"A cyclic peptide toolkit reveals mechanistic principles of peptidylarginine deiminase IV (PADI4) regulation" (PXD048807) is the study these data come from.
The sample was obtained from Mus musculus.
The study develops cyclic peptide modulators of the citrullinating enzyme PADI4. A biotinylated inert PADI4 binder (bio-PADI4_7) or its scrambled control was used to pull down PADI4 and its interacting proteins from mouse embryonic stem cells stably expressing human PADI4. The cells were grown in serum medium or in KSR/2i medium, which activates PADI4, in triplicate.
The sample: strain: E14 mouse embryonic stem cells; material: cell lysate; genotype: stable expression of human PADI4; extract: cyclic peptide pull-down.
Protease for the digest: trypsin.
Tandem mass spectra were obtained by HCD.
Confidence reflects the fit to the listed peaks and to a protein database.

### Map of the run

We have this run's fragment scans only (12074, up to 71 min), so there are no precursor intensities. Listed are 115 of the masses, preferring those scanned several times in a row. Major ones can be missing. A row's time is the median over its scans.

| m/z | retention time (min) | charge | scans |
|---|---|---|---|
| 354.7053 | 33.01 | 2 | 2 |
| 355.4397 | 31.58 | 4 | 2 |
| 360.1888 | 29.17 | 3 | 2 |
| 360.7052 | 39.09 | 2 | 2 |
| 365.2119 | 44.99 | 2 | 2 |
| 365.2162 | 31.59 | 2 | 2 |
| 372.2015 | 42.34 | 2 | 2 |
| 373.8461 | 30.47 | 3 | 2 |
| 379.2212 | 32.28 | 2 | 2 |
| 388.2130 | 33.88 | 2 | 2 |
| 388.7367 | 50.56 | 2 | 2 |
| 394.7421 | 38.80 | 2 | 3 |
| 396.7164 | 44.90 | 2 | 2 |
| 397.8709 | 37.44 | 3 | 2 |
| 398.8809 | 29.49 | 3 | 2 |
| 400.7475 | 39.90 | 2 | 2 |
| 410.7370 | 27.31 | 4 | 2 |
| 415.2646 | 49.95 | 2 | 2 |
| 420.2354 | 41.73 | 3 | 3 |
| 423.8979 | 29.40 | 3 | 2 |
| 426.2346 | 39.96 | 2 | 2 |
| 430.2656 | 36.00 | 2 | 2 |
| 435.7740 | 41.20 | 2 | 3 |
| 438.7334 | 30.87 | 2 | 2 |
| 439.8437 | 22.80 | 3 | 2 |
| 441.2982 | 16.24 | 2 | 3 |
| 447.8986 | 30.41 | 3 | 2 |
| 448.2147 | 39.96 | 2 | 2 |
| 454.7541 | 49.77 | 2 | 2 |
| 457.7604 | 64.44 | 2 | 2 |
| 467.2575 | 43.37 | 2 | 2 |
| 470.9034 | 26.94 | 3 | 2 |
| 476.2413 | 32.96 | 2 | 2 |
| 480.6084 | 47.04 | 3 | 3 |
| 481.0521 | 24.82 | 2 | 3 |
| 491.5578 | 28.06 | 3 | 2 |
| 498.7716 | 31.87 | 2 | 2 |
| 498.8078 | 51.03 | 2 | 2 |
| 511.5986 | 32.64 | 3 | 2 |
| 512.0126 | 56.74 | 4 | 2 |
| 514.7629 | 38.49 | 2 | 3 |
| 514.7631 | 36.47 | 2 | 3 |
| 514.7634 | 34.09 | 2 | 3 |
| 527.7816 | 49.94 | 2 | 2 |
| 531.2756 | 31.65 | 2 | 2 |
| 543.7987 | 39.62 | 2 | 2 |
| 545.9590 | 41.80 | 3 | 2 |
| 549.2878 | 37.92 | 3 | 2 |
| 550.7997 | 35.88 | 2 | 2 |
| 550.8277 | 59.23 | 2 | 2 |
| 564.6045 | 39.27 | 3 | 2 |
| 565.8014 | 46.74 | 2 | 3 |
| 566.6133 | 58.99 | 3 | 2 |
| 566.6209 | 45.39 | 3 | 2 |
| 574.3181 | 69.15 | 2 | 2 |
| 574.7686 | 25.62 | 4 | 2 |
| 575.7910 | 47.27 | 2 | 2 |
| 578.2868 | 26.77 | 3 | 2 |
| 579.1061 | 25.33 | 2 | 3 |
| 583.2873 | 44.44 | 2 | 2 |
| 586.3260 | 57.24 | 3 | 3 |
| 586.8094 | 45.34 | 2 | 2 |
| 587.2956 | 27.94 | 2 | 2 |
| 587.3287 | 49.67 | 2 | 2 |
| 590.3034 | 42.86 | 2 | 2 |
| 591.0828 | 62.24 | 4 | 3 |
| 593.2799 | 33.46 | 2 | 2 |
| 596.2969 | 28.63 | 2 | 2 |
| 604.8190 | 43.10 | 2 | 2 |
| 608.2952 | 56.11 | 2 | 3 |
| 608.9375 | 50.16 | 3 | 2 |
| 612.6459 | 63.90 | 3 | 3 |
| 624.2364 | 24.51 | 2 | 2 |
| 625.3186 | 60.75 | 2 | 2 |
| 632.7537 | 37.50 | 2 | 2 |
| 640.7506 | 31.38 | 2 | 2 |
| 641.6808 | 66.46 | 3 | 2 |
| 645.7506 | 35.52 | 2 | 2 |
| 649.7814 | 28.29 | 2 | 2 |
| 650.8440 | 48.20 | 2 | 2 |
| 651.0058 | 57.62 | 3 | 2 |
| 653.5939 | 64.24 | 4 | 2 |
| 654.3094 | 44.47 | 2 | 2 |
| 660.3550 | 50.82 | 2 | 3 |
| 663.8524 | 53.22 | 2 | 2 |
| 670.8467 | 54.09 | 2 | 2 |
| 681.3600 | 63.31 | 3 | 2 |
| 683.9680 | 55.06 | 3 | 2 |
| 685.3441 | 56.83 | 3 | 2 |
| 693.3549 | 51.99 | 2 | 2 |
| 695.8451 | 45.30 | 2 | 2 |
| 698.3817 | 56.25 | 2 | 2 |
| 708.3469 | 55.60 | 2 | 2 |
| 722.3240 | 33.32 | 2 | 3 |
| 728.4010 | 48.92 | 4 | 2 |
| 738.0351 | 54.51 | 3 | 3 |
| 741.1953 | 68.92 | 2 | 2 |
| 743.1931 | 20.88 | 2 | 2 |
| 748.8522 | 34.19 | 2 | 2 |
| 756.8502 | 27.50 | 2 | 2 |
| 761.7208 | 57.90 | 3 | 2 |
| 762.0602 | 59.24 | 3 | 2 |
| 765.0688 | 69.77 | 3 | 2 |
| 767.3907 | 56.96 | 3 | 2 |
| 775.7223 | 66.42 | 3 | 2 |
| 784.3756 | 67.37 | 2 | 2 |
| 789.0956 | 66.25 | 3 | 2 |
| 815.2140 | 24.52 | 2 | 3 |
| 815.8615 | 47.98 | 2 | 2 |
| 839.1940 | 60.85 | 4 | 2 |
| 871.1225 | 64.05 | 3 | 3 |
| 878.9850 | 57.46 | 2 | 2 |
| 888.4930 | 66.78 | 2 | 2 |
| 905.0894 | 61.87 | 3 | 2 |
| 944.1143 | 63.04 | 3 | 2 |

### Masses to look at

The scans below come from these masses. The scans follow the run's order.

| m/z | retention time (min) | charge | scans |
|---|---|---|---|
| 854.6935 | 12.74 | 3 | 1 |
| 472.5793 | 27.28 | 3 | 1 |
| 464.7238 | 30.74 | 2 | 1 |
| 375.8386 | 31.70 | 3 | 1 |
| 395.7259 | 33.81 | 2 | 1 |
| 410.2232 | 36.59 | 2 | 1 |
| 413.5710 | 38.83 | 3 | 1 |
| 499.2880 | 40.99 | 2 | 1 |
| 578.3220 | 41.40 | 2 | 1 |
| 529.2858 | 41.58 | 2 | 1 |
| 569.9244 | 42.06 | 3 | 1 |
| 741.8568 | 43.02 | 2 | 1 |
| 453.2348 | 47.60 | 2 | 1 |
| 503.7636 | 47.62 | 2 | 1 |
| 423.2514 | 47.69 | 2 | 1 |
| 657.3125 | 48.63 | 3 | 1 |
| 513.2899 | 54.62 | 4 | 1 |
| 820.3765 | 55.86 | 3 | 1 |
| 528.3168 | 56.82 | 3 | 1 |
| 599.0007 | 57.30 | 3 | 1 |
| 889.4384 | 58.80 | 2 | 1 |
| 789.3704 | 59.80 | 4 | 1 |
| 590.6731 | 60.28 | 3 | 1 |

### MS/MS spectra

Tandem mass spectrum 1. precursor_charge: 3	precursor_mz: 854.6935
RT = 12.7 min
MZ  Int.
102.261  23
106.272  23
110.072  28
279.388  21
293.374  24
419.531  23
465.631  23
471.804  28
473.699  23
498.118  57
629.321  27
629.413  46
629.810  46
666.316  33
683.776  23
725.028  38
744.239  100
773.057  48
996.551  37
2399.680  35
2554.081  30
Annotation: nothing assigned
Leading candidate: unassigned

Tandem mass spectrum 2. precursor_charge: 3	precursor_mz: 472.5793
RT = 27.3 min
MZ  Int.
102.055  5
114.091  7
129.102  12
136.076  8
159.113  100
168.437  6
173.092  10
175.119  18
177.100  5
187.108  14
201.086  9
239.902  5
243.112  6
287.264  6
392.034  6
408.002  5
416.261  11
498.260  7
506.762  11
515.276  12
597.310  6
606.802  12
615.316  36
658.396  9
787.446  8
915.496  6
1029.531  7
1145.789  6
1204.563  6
Annotation:
* 175.119 = y1 +R
* 416.261 = y3 +LQ
* 658.396 = y5 +NK
* 787.446 = y6 +E
* 915.496 = y7 +Q
* 515.276 = y8²⁺ +N
* 615.316 = y10²⁺ +AE
* 187.108 = b2 +SV
* 506.762 = y8-NH3²⁺
* 606.802 = y10-NH3²⁺
* 159.113 = a2
* 173.092 = int. AE-CO
* 201.086 = int. AE
* 102.055 = E immonium
Leading candidate: SVAENQENKLQR (confidence 99%)

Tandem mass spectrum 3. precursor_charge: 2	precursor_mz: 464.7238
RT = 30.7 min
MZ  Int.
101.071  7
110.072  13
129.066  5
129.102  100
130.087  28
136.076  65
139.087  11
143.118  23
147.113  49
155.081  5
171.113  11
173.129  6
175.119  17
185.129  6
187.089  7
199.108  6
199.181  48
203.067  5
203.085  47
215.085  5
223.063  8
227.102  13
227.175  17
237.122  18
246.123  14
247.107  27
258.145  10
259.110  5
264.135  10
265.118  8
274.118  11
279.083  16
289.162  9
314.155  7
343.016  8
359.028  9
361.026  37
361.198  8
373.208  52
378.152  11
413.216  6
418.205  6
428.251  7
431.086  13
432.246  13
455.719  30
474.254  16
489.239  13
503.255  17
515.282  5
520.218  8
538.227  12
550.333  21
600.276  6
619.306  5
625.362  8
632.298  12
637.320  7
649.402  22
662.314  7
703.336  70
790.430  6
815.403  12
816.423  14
Annotation:
* 147.113 = y1 +K
* 373.208 = y3 +PE
* 474.254 = y4 +T
* 637.320 = y5 +Y
* 129.102 = y1-H2O
* 130.087 = y1-NH3
* 258.145 = y2-H2O
* 619.306 = y5-H2O
* 274.118 = b2-H2O
* 538.227 = b4-H2O
* 101.071 = a1
* 264.135 = a2
* 455.719 = parent-H2O²⁺
* 136.076 = Y immonium
Leading candidate: QYYTPEK (confidence 98%)
Likely co-fragmented peptide: LLAEAQER (2+), giving y1 175.119, b2 227.175, y4 503.255, y5 632.298, y6 703.336, y7 816.423

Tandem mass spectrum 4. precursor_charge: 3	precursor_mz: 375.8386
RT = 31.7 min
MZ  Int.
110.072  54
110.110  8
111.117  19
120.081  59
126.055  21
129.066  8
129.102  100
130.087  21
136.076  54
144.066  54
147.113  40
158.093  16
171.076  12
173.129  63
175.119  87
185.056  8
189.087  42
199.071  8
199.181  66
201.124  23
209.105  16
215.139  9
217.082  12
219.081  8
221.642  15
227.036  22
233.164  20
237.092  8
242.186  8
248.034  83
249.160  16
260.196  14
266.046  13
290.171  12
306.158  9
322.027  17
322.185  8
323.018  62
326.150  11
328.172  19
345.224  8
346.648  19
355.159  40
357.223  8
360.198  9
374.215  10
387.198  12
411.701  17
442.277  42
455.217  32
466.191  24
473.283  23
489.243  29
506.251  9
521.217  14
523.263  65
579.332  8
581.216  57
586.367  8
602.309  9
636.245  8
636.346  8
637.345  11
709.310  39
Annotation:
* 175.119 = y1 +R
* 306.158 = y2 +M
* 466.191 = y3 +C(cam)
* 581.216 = y4 +D
* 709.310 = y5 +K
* 355.159 = y5²⁺
* 411.701 = y6²⁺ +L
* 455.217 = y7²⁺ +S
* 217.082 = b2 +DT
* 158.093 = y1-NH3
* 346.648 = y5-NH3²⁺
* 199.071 = b2-H2O
* 189.087 = a2
Leading candidate: DTSLKDC(cam)MR (confidence 99%)

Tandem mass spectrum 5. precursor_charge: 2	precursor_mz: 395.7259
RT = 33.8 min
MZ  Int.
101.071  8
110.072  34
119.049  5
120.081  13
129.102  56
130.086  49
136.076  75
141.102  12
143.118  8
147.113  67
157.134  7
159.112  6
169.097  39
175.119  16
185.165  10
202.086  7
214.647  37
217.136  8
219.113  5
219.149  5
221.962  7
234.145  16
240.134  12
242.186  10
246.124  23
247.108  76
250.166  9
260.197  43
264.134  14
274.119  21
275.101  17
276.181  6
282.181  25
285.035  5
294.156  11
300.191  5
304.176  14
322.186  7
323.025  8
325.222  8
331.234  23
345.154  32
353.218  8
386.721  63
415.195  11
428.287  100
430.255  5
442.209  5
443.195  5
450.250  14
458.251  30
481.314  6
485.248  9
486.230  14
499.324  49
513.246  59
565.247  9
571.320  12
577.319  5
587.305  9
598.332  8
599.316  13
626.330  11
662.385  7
Annotation:
* 147.113 = y1 +K
* 260.197 = y2 +L
* 331.234 = y3 +A
* 428.287 = y4 +P
* 214.647 = y4²⁺
* 499.324 = y5 +A
* 250.166 = y5²⁺
* 662.385 = y6 +Y
* 129.102 = y1-H2O
* 130.086 = y1-NH3
* 242.186 = y2-H2O
* 274.119 = b2-H2O
* 275.101 = b2-NH3
* 345.154 = b3-H2O
* 442.209 = b4-H2O
* 443.195 = b4-NH3
* 513.246 = b5-H2O
* 626.330 = b6-H2O
* 101.071 = a1
* 264.134 = a2
* 386.721 = parent-H2O²⁺
* 141.102 = int. AP-CO
* 169.097 = int. AP
* 240.134 = int. APA
* 282.181 = int. PAL
* 353.218 = int. APAL
* 136.076 = Y immonium
Leading candidate: QYAPALK (confidence 99%)

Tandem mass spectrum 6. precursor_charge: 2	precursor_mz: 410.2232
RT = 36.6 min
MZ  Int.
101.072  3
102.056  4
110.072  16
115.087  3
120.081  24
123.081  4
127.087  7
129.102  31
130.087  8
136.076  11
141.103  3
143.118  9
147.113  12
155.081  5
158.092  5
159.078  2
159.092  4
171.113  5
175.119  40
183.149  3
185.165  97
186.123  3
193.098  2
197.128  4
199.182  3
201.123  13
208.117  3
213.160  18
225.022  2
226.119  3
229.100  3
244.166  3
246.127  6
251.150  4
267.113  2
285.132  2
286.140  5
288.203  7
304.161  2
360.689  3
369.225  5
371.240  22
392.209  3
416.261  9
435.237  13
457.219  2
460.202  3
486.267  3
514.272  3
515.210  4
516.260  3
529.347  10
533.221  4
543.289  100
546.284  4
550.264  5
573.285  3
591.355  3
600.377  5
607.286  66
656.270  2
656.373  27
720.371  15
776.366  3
Annotation:
* 175.119 = y1 +R
* 435.237 = y3 +LM(ox)
* 550.264 = y4 +D
* 607.286 = y5 +G
* 720.371 = y6 +L
* 360.689 = y6²⁺
* 213.160 = b2 +VL
* 158.092 = y1-NH3
* 371.240 = y3-CH4SO
* 486.267 = y4-CH4SO
* 543.289 = y5-CH4SO
* 656.373 = y6-CH4SO
* 185.165 = a2
* 286.140 = int. LGD
Leading candidate: VLGDLM(ox)R (confidence 98%)

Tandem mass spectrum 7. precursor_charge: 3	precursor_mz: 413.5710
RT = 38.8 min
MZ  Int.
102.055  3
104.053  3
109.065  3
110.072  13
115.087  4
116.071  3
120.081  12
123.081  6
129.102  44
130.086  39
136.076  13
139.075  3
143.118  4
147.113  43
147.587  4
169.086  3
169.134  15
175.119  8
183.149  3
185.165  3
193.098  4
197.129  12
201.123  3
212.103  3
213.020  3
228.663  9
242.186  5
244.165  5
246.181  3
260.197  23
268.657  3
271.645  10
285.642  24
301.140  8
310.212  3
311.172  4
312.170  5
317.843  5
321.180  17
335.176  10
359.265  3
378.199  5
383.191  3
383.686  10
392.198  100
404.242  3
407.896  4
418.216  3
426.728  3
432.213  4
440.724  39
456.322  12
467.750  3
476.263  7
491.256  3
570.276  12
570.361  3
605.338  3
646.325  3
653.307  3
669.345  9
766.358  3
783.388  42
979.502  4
Annotation:
* 147.113 = y1 +K
* 260.197 = y2 +L
* 359.265 = y3 +V
* 456.322 = y4 +P
* 228.663 = y4²⁺
* 570.361 = y5 +N
* 147.587 = b2²⁺ +HR
* 570.276 = b4 +FE
* 285.642 = b4²⁺
* 669.345 = b5 +V
* 335.176 = b5²⁺
* 783.388 = b6 +N
* 392.198 = b6²⁺
* 440.724 = b7²⁺ +P
* 979.502 = b8 +V
* 129.102 = y1-H2O
* 130.086 = y1-NH3
* 242.186 = y2-H2O
* 139.075 = b2-NH3²⁺
* 766.358 = b6-NH3
* 383.191 = b6-H2O²⁺
* 383.686 = b6-NH3²⁺
* 432.213 = b7-NH3²⁺
* 407.896 = parent-NH3³⁺
* 169.134 = int. PV-CO
* 197.129 = int. PV
* 212.103 = int. NP
* 310.212 = int. PVL
* 311.172 = int. VNP
* 102.055 = E immonium
* 110.072 = H immonium
* 120.081 = F immonium
Leading candidate: HRFEVNPVLK (confidence 99%)

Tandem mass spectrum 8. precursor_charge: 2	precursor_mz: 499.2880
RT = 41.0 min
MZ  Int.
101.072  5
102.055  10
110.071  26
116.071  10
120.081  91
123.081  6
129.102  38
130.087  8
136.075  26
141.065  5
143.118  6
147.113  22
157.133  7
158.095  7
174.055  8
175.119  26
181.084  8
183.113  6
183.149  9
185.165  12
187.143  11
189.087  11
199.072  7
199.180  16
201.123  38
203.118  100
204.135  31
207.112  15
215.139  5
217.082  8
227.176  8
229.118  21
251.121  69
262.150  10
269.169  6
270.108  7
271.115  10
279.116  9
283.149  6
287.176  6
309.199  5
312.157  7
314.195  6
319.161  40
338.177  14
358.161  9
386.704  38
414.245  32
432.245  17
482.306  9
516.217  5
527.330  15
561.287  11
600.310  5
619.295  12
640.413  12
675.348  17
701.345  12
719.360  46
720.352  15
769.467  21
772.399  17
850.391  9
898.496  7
Annotation:
* 175.119 = y1 +R
* 414.245 = y4 +PAA
* 527.330 = y5 +I
* 640.413 = y6 +I
* 898.496 = y8 +EE
* 229.118 = b2 +VE
* 358.161 = b3 +E
* 158.095 = y1-NH3
* 201.123 = a2
* 102.055 = E immonium
Leading candidate: VEEIIPAAR (confidence 99%)

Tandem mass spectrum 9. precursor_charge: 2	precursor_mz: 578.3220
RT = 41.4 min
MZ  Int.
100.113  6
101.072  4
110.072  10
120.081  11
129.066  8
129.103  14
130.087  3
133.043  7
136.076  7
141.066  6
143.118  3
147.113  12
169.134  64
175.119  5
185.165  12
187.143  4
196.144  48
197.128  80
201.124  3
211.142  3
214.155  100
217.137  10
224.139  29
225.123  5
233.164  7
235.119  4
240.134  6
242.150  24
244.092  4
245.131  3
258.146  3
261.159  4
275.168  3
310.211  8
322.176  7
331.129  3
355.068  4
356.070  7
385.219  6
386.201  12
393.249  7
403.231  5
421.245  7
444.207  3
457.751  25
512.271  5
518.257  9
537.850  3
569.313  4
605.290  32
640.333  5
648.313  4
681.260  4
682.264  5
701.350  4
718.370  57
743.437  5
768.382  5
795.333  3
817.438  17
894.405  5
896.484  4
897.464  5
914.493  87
Annotation:
* 147.113 = y1 +K
* 275.168 = y2 +Q
* 403.231 = y3 +Q
* 518.257 = y4 +D
* 605.290 = y5 +S
* 718.370 = y6 +L
* 817.438 = y7 +V
* 914.493 = y8 +P
* 457.751 = y8²⁺
* 242.150 = b2 +QL
* 129.103 = y1-H2O
* 130.087 = y1-NH3
* 258.146 = y2-NH3
* 385.219 = y3-H2O
* 386.201 = y3-NH3
* 701.350 = y6-NH3
* 896.484 = y8-H2O
* 897.464 = y8-NH3
* 224.139 = b2-H2O
* 225.123 = b2-NH3
* 322.176 = b3-NH3
* 421.245 = b4-NH3
* 101.072 = a1
* 214.155 = a2
* 569.313 = parent-H2O²⁺
* 169.134 = int. PV-CO
* 197.128 = int. PV
* 201.124 = int. LS
* 211.142 = int. LP
* 244.092 = int. DQ
* 310.211 = int. LPV
* 444.207 = int. LSDQ
* 512.271 = int. PVLSD
* 640.333 = int. PVLSDQ
Leading candidate: QLPVLSDQQK (confidence 99%)

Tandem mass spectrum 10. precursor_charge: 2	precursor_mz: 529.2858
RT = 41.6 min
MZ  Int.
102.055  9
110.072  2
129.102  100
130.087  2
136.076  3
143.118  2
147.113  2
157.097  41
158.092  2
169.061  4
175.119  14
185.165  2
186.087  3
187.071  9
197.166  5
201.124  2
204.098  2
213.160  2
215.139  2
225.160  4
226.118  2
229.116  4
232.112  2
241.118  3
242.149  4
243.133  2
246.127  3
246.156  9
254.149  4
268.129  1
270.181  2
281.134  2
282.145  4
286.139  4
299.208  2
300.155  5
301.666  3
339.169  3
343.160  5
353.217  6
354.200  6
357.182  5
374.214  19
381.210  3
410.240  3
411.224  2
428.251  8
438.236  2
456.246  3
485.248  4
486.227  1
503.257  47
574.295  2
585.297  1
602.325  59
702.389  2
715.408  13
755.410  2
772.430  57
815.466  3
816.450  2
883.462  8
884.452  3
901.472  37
Annotation:
* 175.119 = y1 +R
* 246.156 = y2 +A
* 374.214 = y3 +Q
* 503.257 = y4 +E
* 602.325 = y5 +V
* 301.666 = y5²⁺
* 715.408 = y6 +L
* 772.430 = y7 +G
* 901.472 = y8 +E
* 157.097 = b2 +GV
* 286.139 = b3 +E
* 343.160 = b4 +G
* 456.246 = b5 +L
* 158.092 = y1-NH3
* 485.248 = y4-H2O
* 486.227 = y4-NH3
* 585.297 = y5-NH3
* 755.410 = y7-NH3
* 884.452 = y8-NH3
* 268.129 = b3-H2O
* 438.236 = b5-H2O
* 129.102 = a2
* 428.251 = a5
* 169.061 = int. EG-H2O
* 185.165 = int. LV-CO
* 187.071 = int. EG
* 201.124 = int. VE-CO
* 213.160 = int. LV
* 229.116 = int. VE
* 270.181 = int. GLV
* 282.145 = int. EGL-H2O
* 300.155 = int. EGL
* 102.055 = E immonium
Leading candidate: GVEGLVEQAR (confidence 99%)

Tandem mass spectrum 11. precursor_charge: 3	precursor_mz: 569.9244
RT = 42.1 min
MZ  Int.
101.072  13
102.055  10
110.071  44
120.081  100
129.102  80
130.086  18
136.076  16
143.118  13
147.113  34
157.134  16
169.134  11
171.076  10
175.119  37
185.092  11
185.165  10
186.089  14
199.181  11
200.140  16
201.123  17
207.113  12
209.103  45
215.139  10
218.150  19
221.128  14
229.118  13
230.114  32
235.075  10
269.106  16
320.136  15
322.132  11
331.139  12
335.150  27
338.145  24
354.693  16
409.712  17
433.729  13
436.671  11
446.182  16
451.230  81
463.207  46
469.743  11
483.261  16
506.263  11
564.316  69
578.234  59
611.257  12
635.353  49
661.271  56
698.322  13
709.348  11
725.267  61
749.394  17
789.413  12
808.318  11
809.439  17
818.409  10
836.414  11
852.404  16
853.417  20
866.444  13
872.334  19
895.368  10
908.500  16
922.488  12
Annotation:
* 175.119 = y1 +R
* 335.150 = y2 +C(cam)
* 463.207 = y3 +Q
* 578.234 = y4 +D
* 725.267 = y5 +M(ox)
* 872.334 = y6 +F
* 436.671 = y6²⁺
* 209.103 = b2 +HA
* 338.145 = b3 +E
* 451.230 = b4 +L
* 564.316 = b5 +I
* 635.353 = b6 +A
* 749.394 = b7 +N
* 836.414 = b8 +S
* 446.182 = y3-NH3
* 661.271 = y5-CH4SO
* 895.368 = y7-CH4SO
* 320.136 = b3-H2O
* 818.409 = b8-H2O
* 409.712 = b8-H2O²⁺
* 186.089 = int. AN
* 101.072 = Q immonium
* 102.055 = E immonium
* 110.071 = H immonium
* 120.081 = F immonium
Leading candidate: HAELIANSFM(ox)DQC(cam)R (confidence 99%)

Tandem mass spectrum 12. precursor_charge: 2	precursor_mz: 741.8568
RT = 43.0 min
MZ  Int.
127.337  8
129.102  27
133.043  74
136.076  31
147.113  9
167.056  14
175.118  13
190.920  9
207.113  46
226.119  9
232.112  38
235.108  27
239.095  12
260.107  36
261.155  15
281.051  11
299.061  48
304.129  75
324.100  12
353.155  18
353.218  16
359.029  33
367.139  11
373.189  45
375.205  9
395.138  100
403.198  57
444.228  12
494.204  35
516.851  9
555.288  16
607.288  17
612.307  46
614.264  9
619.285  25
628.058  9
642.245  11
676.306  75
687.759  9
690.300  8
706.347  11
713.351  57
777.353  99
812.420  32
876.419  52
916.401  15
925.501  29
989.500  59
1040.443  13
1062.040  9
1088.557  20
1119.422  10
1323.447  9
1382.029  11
Annotation:
* 147.113 = y1 +K
* 261.155 = y3 +GG
* 619.285 = y6 +PNM(ox)
* 676.306 = y7 +G
* 777.353 = y8 +T
* 876.419 = y9 +V
* 989.500 = y10 +L
* 1088.557 = y11 +V
* 235.108 = b2 +AY
* 395.138 = b3 +C(cam)
* 494.204 = b4 +V
* 607.288 = b5 +L
* 706.347 = b6 +V
* 129.102 = y1-H2O
* 555.288 = y6-CH4SO
* 612.307 = y7-CH4SO
* 713.351 = y8-CH4SO
* 812.420 = y9-CH4SO
* 925.501 = y10-CH4SO
* 207.113 = a2
* 367.139 = a3
* 232.112 = int. C(cam)V-CO
* 260.107 = int. C(cam)V
* 324.100 = int. YC(cam)
* 373.189 = int. C(cam)VL
* 133.043 = C(cam) immonium
* 136.076 = Y immonium
Leading candidate: AYC(cam)VLVTGPNM(ox)GGK (confidence 99%)

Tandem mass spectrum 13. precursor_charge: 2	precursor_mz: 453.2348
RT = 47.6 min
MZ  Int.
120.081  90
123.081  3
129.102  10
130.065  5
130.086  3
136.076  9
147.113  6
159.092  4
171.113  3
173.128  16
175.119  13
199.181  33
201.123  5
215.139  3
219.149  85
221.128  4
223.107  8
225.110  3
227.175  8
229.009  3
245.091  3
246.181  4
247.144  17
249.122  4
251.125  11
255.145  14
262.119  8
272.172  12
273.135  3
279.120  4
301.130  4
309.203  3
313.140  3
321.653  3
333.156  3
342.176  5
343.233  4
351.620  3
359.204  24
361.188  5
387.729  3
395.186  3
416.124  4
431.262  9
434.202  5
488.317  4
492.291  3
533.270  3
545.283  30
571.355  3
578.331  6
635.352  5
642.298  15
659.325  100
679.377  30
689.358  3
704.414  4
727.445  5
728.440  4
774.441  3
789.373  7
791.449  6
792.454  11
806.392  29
Annotation:
* 175.119 = y1 +R
* 272.172 = y2 +P
* 359.204 = y3 +S
* 545.283 = y4 +W
* 659.325 = y5 +N
* 806.392 = y6 +F
* 247.144 = b2 +VF
* 361.188 = b3 +N
* 255.145 = y2-NH3
* 342.176 = y3-NH3
* 642.298 = y5-NH3
* 321.653 = y5-NH3²⁺
* 789.373 = y6-NH3
* 395.186 = y6-NH3²⁺
* 219.149 = a2
* 262.119 = int. FN
* 273.135 = int. NW-CO
* 301.130 = int. NW
* 120.081 = F immonium
* 159.092 = W immonium
Leading candidate: VFNWSPR (confidence 99%)

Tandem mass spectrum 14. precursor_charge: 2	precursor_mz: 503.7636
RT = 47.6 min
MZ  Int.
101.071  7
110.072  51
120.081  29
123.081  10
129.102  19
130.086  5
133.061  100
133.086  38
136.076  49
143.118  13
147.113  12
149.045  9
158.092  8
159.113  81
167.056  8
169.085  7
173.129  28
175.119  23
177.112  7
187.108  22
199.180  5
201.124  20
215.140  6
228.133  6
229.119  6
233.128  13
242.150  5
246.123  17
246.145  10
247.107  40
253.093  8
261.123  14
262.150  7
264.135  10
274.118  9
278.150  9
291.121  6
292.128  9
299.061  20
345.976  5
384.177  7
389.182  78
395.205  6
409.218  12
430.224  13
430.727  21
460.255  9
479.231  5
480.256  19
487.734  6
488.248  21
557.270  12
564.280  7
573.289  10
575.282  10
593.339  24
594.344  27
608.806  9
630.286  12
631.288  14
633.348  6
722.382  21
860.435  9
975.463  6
Annotation: nothing assigned
Leading candidate: unknown

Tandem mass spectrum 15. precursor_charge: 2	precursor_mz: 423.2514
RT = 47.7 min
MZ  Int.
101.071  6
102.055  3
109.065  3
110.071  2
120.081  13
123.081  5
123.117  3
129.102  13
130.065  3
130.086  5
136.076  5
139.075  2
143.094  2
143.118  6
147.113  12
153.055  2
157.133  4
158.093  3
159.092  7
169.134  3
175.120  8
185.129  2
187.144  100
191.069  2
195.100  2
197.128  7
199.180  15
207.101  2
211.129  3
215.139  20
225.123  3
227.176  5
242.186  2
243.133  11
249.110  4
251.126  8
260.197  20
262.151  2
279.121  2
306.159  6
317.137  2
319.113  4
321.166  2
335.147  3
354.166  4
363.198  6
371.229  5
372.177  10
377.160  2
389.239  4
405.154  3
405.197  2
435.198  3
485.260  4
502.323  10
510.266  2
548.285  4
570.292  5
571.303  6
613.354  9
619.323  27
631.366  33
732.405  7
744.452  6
Annotation:
* 147.113 = y1 +K
* 260.197 = y2 +L
* 389.239 = y3 +E
* 502.323 = y4 +L
* 631.366 = y5 +E
* 744.452 = y6 +L
* 215.139 = b2 +TL
* 129.102 = y1-H2O
* 130.086 = y1-NH3
* 242.186 = y2-H2O
* 371.229 = y3-H2O
* 613.354 = y5-H2O
* 197.128 = b2-H2O
* 187.144 = a2
* 225.123 = int. LE-H2O
* 243.133 = int. LE
* 354.166 = int. ELE-H2O
* 372.177 = int. ELE
* 485.260 = int. LELE
* 102.055 = E immonium
Leading candidate: TLELELK (confidence 99%)

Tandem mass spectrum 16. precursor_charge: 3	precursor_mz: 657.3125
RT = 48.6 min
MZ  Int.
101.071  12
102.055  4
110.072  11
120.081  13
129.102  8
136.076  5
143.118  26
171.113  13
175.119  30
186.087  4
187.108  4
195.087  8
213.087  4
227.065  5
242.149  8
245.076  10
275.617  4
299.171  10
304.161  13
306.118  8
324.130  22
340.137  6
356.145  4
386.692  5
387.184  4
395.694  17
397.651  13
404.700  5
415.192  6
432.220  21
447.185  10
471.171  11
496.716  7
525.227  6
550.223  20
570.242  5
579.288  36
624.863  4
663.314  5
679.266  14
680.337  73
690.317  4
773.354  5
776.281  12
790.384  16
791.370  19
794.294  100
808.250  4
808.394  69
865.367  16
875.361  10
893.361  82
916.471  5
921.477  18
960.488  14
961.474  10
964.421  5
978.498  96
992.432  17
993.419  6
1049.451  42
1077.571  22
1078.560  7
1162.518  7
Annotation:
* 175.119 = y1 +R
* 304.161 = y2 +E
* 432.220 = y3 +Q
* 579.288 = y4 +F
* 680.337 = y5 +T
* 808.394 = y6 +Q
* 404.700 = y6²⁺
* 921.477 = y7 +L
* 978.498 = y8 +G
* 1077.571 = y9 +V
* 195.087 = b2 +HG
* 324.130 = b3 +E
* 550.223 = b5 +PE
* 275.617 = b5²⁺
* 679.266 = b6 +E
* 340.137 = b6²⁺
* 794.294 = b7 +D
* 397.651 = b7²⁺
* 893.361 = b8 +V
* 447.185 = b8²⁺
* 992.432 = b9 +V
* 496.716 = b9²⁺
* 1049.451 = b10 +G
* 525.227 = b10²⁺
* 415.192 = y3-NH3
* 663.314 = y5-NH3
* 790.384 = y6-H2O
* 791.370 = y6-NH3
* 395.694 = y6-H2O²⁺
* 960.488 = y8-H2O
* 961.474 = y8-NH3
* 306.118 = b3-H2O
* 776.281 = b7-H2O
* 865.367 = a8
* 143.118 = int. GL-CO
* 171.113 = int. GL
* 227.065 = int. ED-H2O
* 242.149 = int. LQ
* 245.076 = int. ED
* 299.171 = int. GLQ
* 356.145 = int. EPE
* 471.171 = int. PEED
* 570.242 = int. PEEDV
* 101.071 = Q immonium
* 102.055 = E immonium
* 110.072 = H immonium
* 120.081 = F immonium
Leading candidate: HGEPEEDVVGLQTFQER (confidence 99%)

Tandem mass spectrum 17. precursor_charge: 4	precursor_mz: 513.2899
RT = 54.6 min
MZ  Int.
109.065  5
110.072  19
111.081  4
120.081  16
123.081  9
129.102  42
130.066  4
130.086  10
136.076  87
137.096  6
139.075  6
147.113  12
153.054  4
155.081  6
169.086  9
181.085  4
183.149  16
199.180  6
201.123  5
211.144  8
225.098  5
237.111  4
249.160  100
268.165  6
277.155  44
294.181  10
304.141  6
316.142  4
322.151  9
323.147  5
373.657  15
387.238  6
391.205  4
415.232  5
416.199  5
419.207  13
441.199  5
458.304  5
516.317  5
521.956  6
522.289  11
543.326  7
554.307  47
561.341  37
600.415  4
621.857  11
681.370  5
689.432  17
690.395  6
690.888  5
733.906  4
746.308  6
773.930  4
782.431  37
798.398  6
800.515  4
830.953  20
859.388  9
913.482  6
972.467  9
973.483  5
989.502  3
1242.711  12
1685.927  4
Annotation:
* 147.113 = y1 +K
* 294.181 = y2 +F
* 561.341 = y5 +PGL
* 689.432 = y6 +K
* 458.304 = y8²⁺ +LI
* 1242.711 = y11 +PDD
* 621.857 = y11²⁺
* 690.395 = y12²⁺ +H
* 733.906 = y13²⁺ +S
* 782.431 = y14²⁺ +P
* 521.956 = y14³⁺
* 830.953 = y15²⁺ +P
* 554.307 = y15³⁺
* 277.155 = b2 +IY
* 129.102 = y1-H2O
* 130.086 = y1-NH3
* 249.160 = a2
* 155.081 = int. PG
* 183.149 = int. LP-CO
* 211.144 = int. LP
* 225.098 = int. SH
* 268.165 = int. PGL
* 304.141 = int. PSH-H2O
* 322.151 = int. PSH
* 415.232 = int. PGLF
* 441.199 = int. PDDL
* 110.072 = H immonium
* 120.081 = F immonium
* 136.076 = Y immonium
Leading candidate: IYLPPSHPDDLIKPGLFK (confidence 99%)

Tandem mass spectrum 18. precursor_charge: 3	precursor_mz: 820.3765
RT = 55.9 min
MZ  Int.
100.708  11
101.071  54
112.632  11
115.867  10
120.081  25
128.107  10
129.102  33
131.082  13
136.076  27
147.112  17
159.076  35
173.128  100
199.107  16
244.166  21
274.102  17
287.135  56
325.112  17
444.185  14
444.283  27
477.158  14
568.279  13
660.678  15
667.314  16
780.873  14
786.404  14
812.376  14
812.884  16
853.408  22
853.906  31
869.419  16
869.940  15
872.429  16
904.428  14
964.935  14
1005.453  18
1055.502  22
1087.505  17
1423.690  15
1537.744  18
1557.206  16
Annotation:
* 147.112 = y1 +K
* 444.283 = y4 +PSL
* 812.376 = y14²⁺
* 904.428 = y16²⁺ +AI
* 1005.453 = y18²⁺ +SD
* 159.076 = b2 +TG
* 287.135 = b3 +Q
* 129.102 = y1-H2O
* 131.082 = a2
* 274.102 = int. SDA
* 101.071 = Q immonium
* 120.081 = F immonium
* 136.076 = Y immonium
* 812.884 = y14²⁺ iso1
Leading candidate: TGQYSDAINSFEHIM(ox)SM(ox)APSLK (confidence 90%)

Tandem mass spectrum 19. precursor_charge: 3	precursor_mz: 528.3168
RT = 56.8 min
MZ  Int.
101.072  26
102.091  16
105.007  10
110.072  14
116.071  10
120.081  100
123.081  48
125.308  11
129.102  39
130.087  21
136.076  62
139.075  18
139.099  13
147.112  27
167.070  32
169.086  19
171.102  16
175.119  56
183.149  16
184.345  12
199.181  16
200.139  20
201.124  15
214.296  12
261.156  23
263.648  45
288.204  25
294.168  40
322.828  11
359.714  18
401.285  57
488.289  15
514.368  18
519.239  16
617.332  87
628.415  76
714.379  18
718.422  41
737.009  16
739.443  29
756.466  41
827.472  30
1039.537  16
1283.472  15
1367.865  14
Annotation:
* 175.119 = y1 +R
* 288.204 = y2 +I
* 401.285 = y3 +L
* 514.368 = y4 +I
* 628.415 = y5 +N
* 756.466 = y6 +Q
* 488.289 = b4
* 617.332 = b5 +E
* 714.379 = b6 +P
* 827.472 = b7 +L
* 739.443 = y6-NH3
* 101.072 = Q immonium
Leading candidate: KLM(ox)VEPLQNILIR (confidence 99%)

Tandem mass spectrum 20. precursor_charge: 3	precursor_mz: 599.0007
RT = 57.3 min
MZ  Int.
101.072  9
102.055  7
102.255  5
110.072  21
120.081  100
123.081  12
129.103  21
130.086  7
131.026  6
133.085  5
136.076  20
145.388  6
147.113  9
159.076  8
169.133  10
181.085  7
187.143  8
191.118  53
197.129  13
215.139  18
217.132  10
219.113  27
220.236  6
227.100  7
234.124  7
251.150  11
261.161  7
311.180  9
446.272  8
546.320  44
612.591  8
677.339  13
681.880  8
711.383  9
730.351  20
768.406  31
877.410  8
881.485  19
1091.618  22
Annotation:
* 446.272 = y4
* 711.383 = y6 +HQ
* 768.406 = y7 +G
* 881.485 = y8 +L
* 1091.618 = y10 +PI
* 546.320 = y10²⁺
* 681.880 = y13²⁺ +GVD
* 219.113 = b2 +AF
* 191.118 = a2
* 159.076 = int. TG
* 187.143 = int. LT-CO
* 197.129 = int. LT-H2O
* 215.139 = int. LT
* 261.161 = int. FL
* 101.072 = Q immonium
* 110.072 = H immonium
* 120.081 = F immonium
Leading candidate: AFLTGVDPILGHQLSAR (confidence 90%)

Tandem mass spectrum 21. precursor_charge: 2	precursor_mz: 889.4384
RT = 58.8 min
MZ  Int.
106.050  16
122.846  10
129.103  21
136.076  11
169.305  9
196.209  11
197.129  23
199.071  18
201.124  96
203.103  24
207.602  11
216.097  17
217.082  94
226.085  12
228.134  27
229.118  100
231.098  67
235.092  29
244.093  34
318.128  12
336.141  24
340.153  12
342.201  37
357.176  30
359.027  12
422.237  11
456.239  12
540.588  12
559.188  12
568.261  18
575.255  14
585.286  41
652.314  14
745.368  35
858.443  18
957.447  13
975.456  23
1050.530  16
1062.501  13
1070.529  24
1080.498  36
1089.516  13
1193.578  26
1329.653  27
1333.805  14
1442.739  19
Annotation:
* 106.050 = y1 +S
* 235.092 = y2 +E
* 336.141 = y3 +T
* 1080.498 = y10
* 1193.578 = y11 +L
* 229.118 = b2 +DL
* 342.201 = b3 +L
* 456.239 = b4 +N
* 585.286 = b5 +E
* 1329.653 = b12
* 1442.739 = b13 +L
* 217.082 = y2-H2O
* 318.128 = y3-H2O
* 1062.501 = y10-H2O
* 568.261 = b5-NH3
* 201.124 = a2
* 203.103 = int. TE-CO
* 216.097 = int. NE-CO
* 228.134 = int. LN
* 231.098 = int. TE
* 244.093 = int. NE
* 357.176 = int. LNE
Leading candidate: DLLNELGSTKEELTES (confidence 99%)

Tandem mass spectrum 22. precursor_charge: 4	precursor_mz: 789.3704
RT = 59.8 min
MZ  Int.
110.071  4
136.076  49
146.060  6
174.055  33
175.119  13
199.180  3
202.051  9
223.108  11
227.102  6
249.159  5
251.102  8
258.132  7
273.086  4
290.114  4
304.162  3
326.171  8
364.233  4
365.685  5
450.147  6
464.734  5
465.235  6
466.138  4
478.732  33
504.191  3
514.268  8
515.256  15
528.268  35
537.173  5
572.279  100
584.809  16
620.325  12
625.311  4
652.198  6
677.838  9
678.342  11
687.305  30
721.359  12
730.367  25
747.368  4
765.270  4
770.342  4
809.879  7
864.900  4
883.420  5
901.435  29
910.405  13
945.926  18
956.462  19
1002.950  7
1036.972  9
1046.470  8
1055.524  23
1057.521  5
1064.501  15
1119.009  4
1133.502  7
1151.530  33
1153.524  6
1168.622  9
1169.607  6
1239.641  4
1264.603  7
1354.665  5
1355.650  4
Annotation:
* 175.119 = y1 +R
* 304.162 = y2 +E
* 515.256 = y4 +PN
* 258.132 = y4²⁺
* 572.279 = y5 +G
* 687.305 = y6 +D
* 901.435 = y8 +LT
* 1064.501 = y9 +Y
* 1151.530 = y10 +S
* 1264.603 = y11 +I
* 364.233 = b3 +LLH
* 730.367 = b6 +HND
* 365.685 = b6²⁺
* 956.462 = b8 +PE
* 478.732 = b8²⁺
* 1055.524 = b9 +V
* 528.268 = b9²⁺
* 1168.622 = b10 +L
* 584.809 = b10²⁺
* 1239.641 = b11 +A
* 620.325 = b11²⁺
* 1354.665 = b12 +D
* 677.838 = b12²⁺
* 721.359 = b13²⁺ +S
* 910.405 = b15²⁺ +C(cam)W(diox)
* 945.926 = b16²⁺ +A
* 770.342 = y7-H2O
* 883.420 = y8-H2O
* 1036.972 = b18-H2O²⁺
* 1119.009 = b19-NH3²⁺
* 199.180 = a2
* 223.108 = int. SY-CO
* 227.102 = int. PE
* 251.102 = int. SY
* 290.114 = int. W(diox)A
* 326.171 = int. PEV
* 465.235 = int. SYLT
* 466.138 = int. SC(cam)W(diox)
* 504.191 = int. HHND
* 537.173 = int. SC(cam)W(diox)A
* 110.071 = H immonium
* 136.076 = Y immonium
* 678.342 = b12²⁺ iso1
Leading candidate: LLHHNDPEVLADSC(cam)W(diox)AISYLTDGPNER (confidence 90%)

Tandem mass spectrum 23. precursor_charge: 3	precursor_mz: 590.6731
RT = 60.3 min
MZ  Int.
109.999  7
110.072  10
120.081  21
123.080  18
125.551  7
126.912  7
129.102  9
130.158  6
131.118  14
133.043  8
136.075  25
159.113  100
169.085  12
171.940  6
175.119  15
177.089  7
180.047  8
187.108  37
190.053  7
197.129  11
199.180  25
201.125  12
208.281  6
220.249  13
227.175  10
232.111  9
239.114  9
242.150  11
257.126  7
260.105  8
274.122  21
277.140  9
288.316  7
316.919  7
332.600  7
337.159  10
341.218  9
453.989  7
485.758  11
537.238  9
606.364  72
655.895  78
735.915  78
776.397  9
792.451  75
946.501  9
Annotation:
* 175.119 = y1 +R
* 606.364 = y11²⁺
* 655.895 = y12²⁺ +V
* 735.915 = y13²⁺ +C(cam)
* 792.451 = y14²⁺ +L
* 187.108 = b2 +SV
* 159.113 = a2
* 201.125 = int. SL
* 232.111 = int. C(cam)V-CO
* 242.150 = int. LQ
* 260.105 = int. C(cam)V
* 274.122 = int. LC(cam)
* 341.218 = int. VLQ
* 133.043 = C(cam) immonium
Leading candidate: SVLC(cam)VSSLVGVLQRPR (confidence 90%)

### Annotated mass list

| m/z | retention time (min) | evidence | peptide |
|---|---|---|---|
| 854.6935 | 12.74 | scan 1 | unlabelled |
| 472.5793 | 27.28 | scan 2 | SVAENQENKLQR |
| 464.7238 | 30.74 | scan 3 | QYYTPEK |
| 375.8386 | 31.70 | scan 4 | DTSLKDC(cam)MR |
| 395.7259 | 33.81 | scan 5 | QYAPALK |
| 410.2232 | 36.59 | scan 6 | VLGDLM(ox)R |
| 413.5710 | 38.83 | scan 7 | HRFEVNPVLK |
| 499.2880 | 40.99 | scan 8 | VEEIIPAAR |
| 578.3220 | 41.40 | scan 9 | QLPVLSDQQK |
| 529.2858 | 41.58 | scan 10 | GVEGLVEQAR |
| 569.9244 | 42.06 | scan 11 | HAELIANSFM(ox)DQC(cam)R |
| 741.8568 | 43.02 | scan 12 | AYC(cam)VLVTGPNM(ox)GGK |
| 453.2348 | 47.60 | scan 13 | VFNWSPR |
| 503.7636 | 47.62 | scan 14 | unlabelled |
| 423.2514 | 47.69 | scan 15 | TLELELK |
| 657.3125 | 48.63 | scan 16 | HGEPEEDVVGLQTFQER |
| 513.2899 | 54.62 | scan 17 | IYLPPSHPDDLIKPGLFK |
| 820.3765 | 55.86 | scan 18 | TGQYSDAINSFEHIM(ox)SM(ox)APSLK |
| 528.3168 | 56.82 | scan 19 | KLM(ox)VEPLQNILIR |
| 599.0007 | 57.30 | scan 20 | AFLTGVDPILGHQLSAR |
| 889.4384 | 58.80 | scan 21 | DLLNELGSTKEELTES |
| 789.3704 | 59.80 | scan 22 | LLHHNDPEVLADSC(cam)W(diox)AISYLTDGPNER |
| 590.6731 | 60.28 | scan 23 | SVLC(cam)VSSLVGVLQRPR |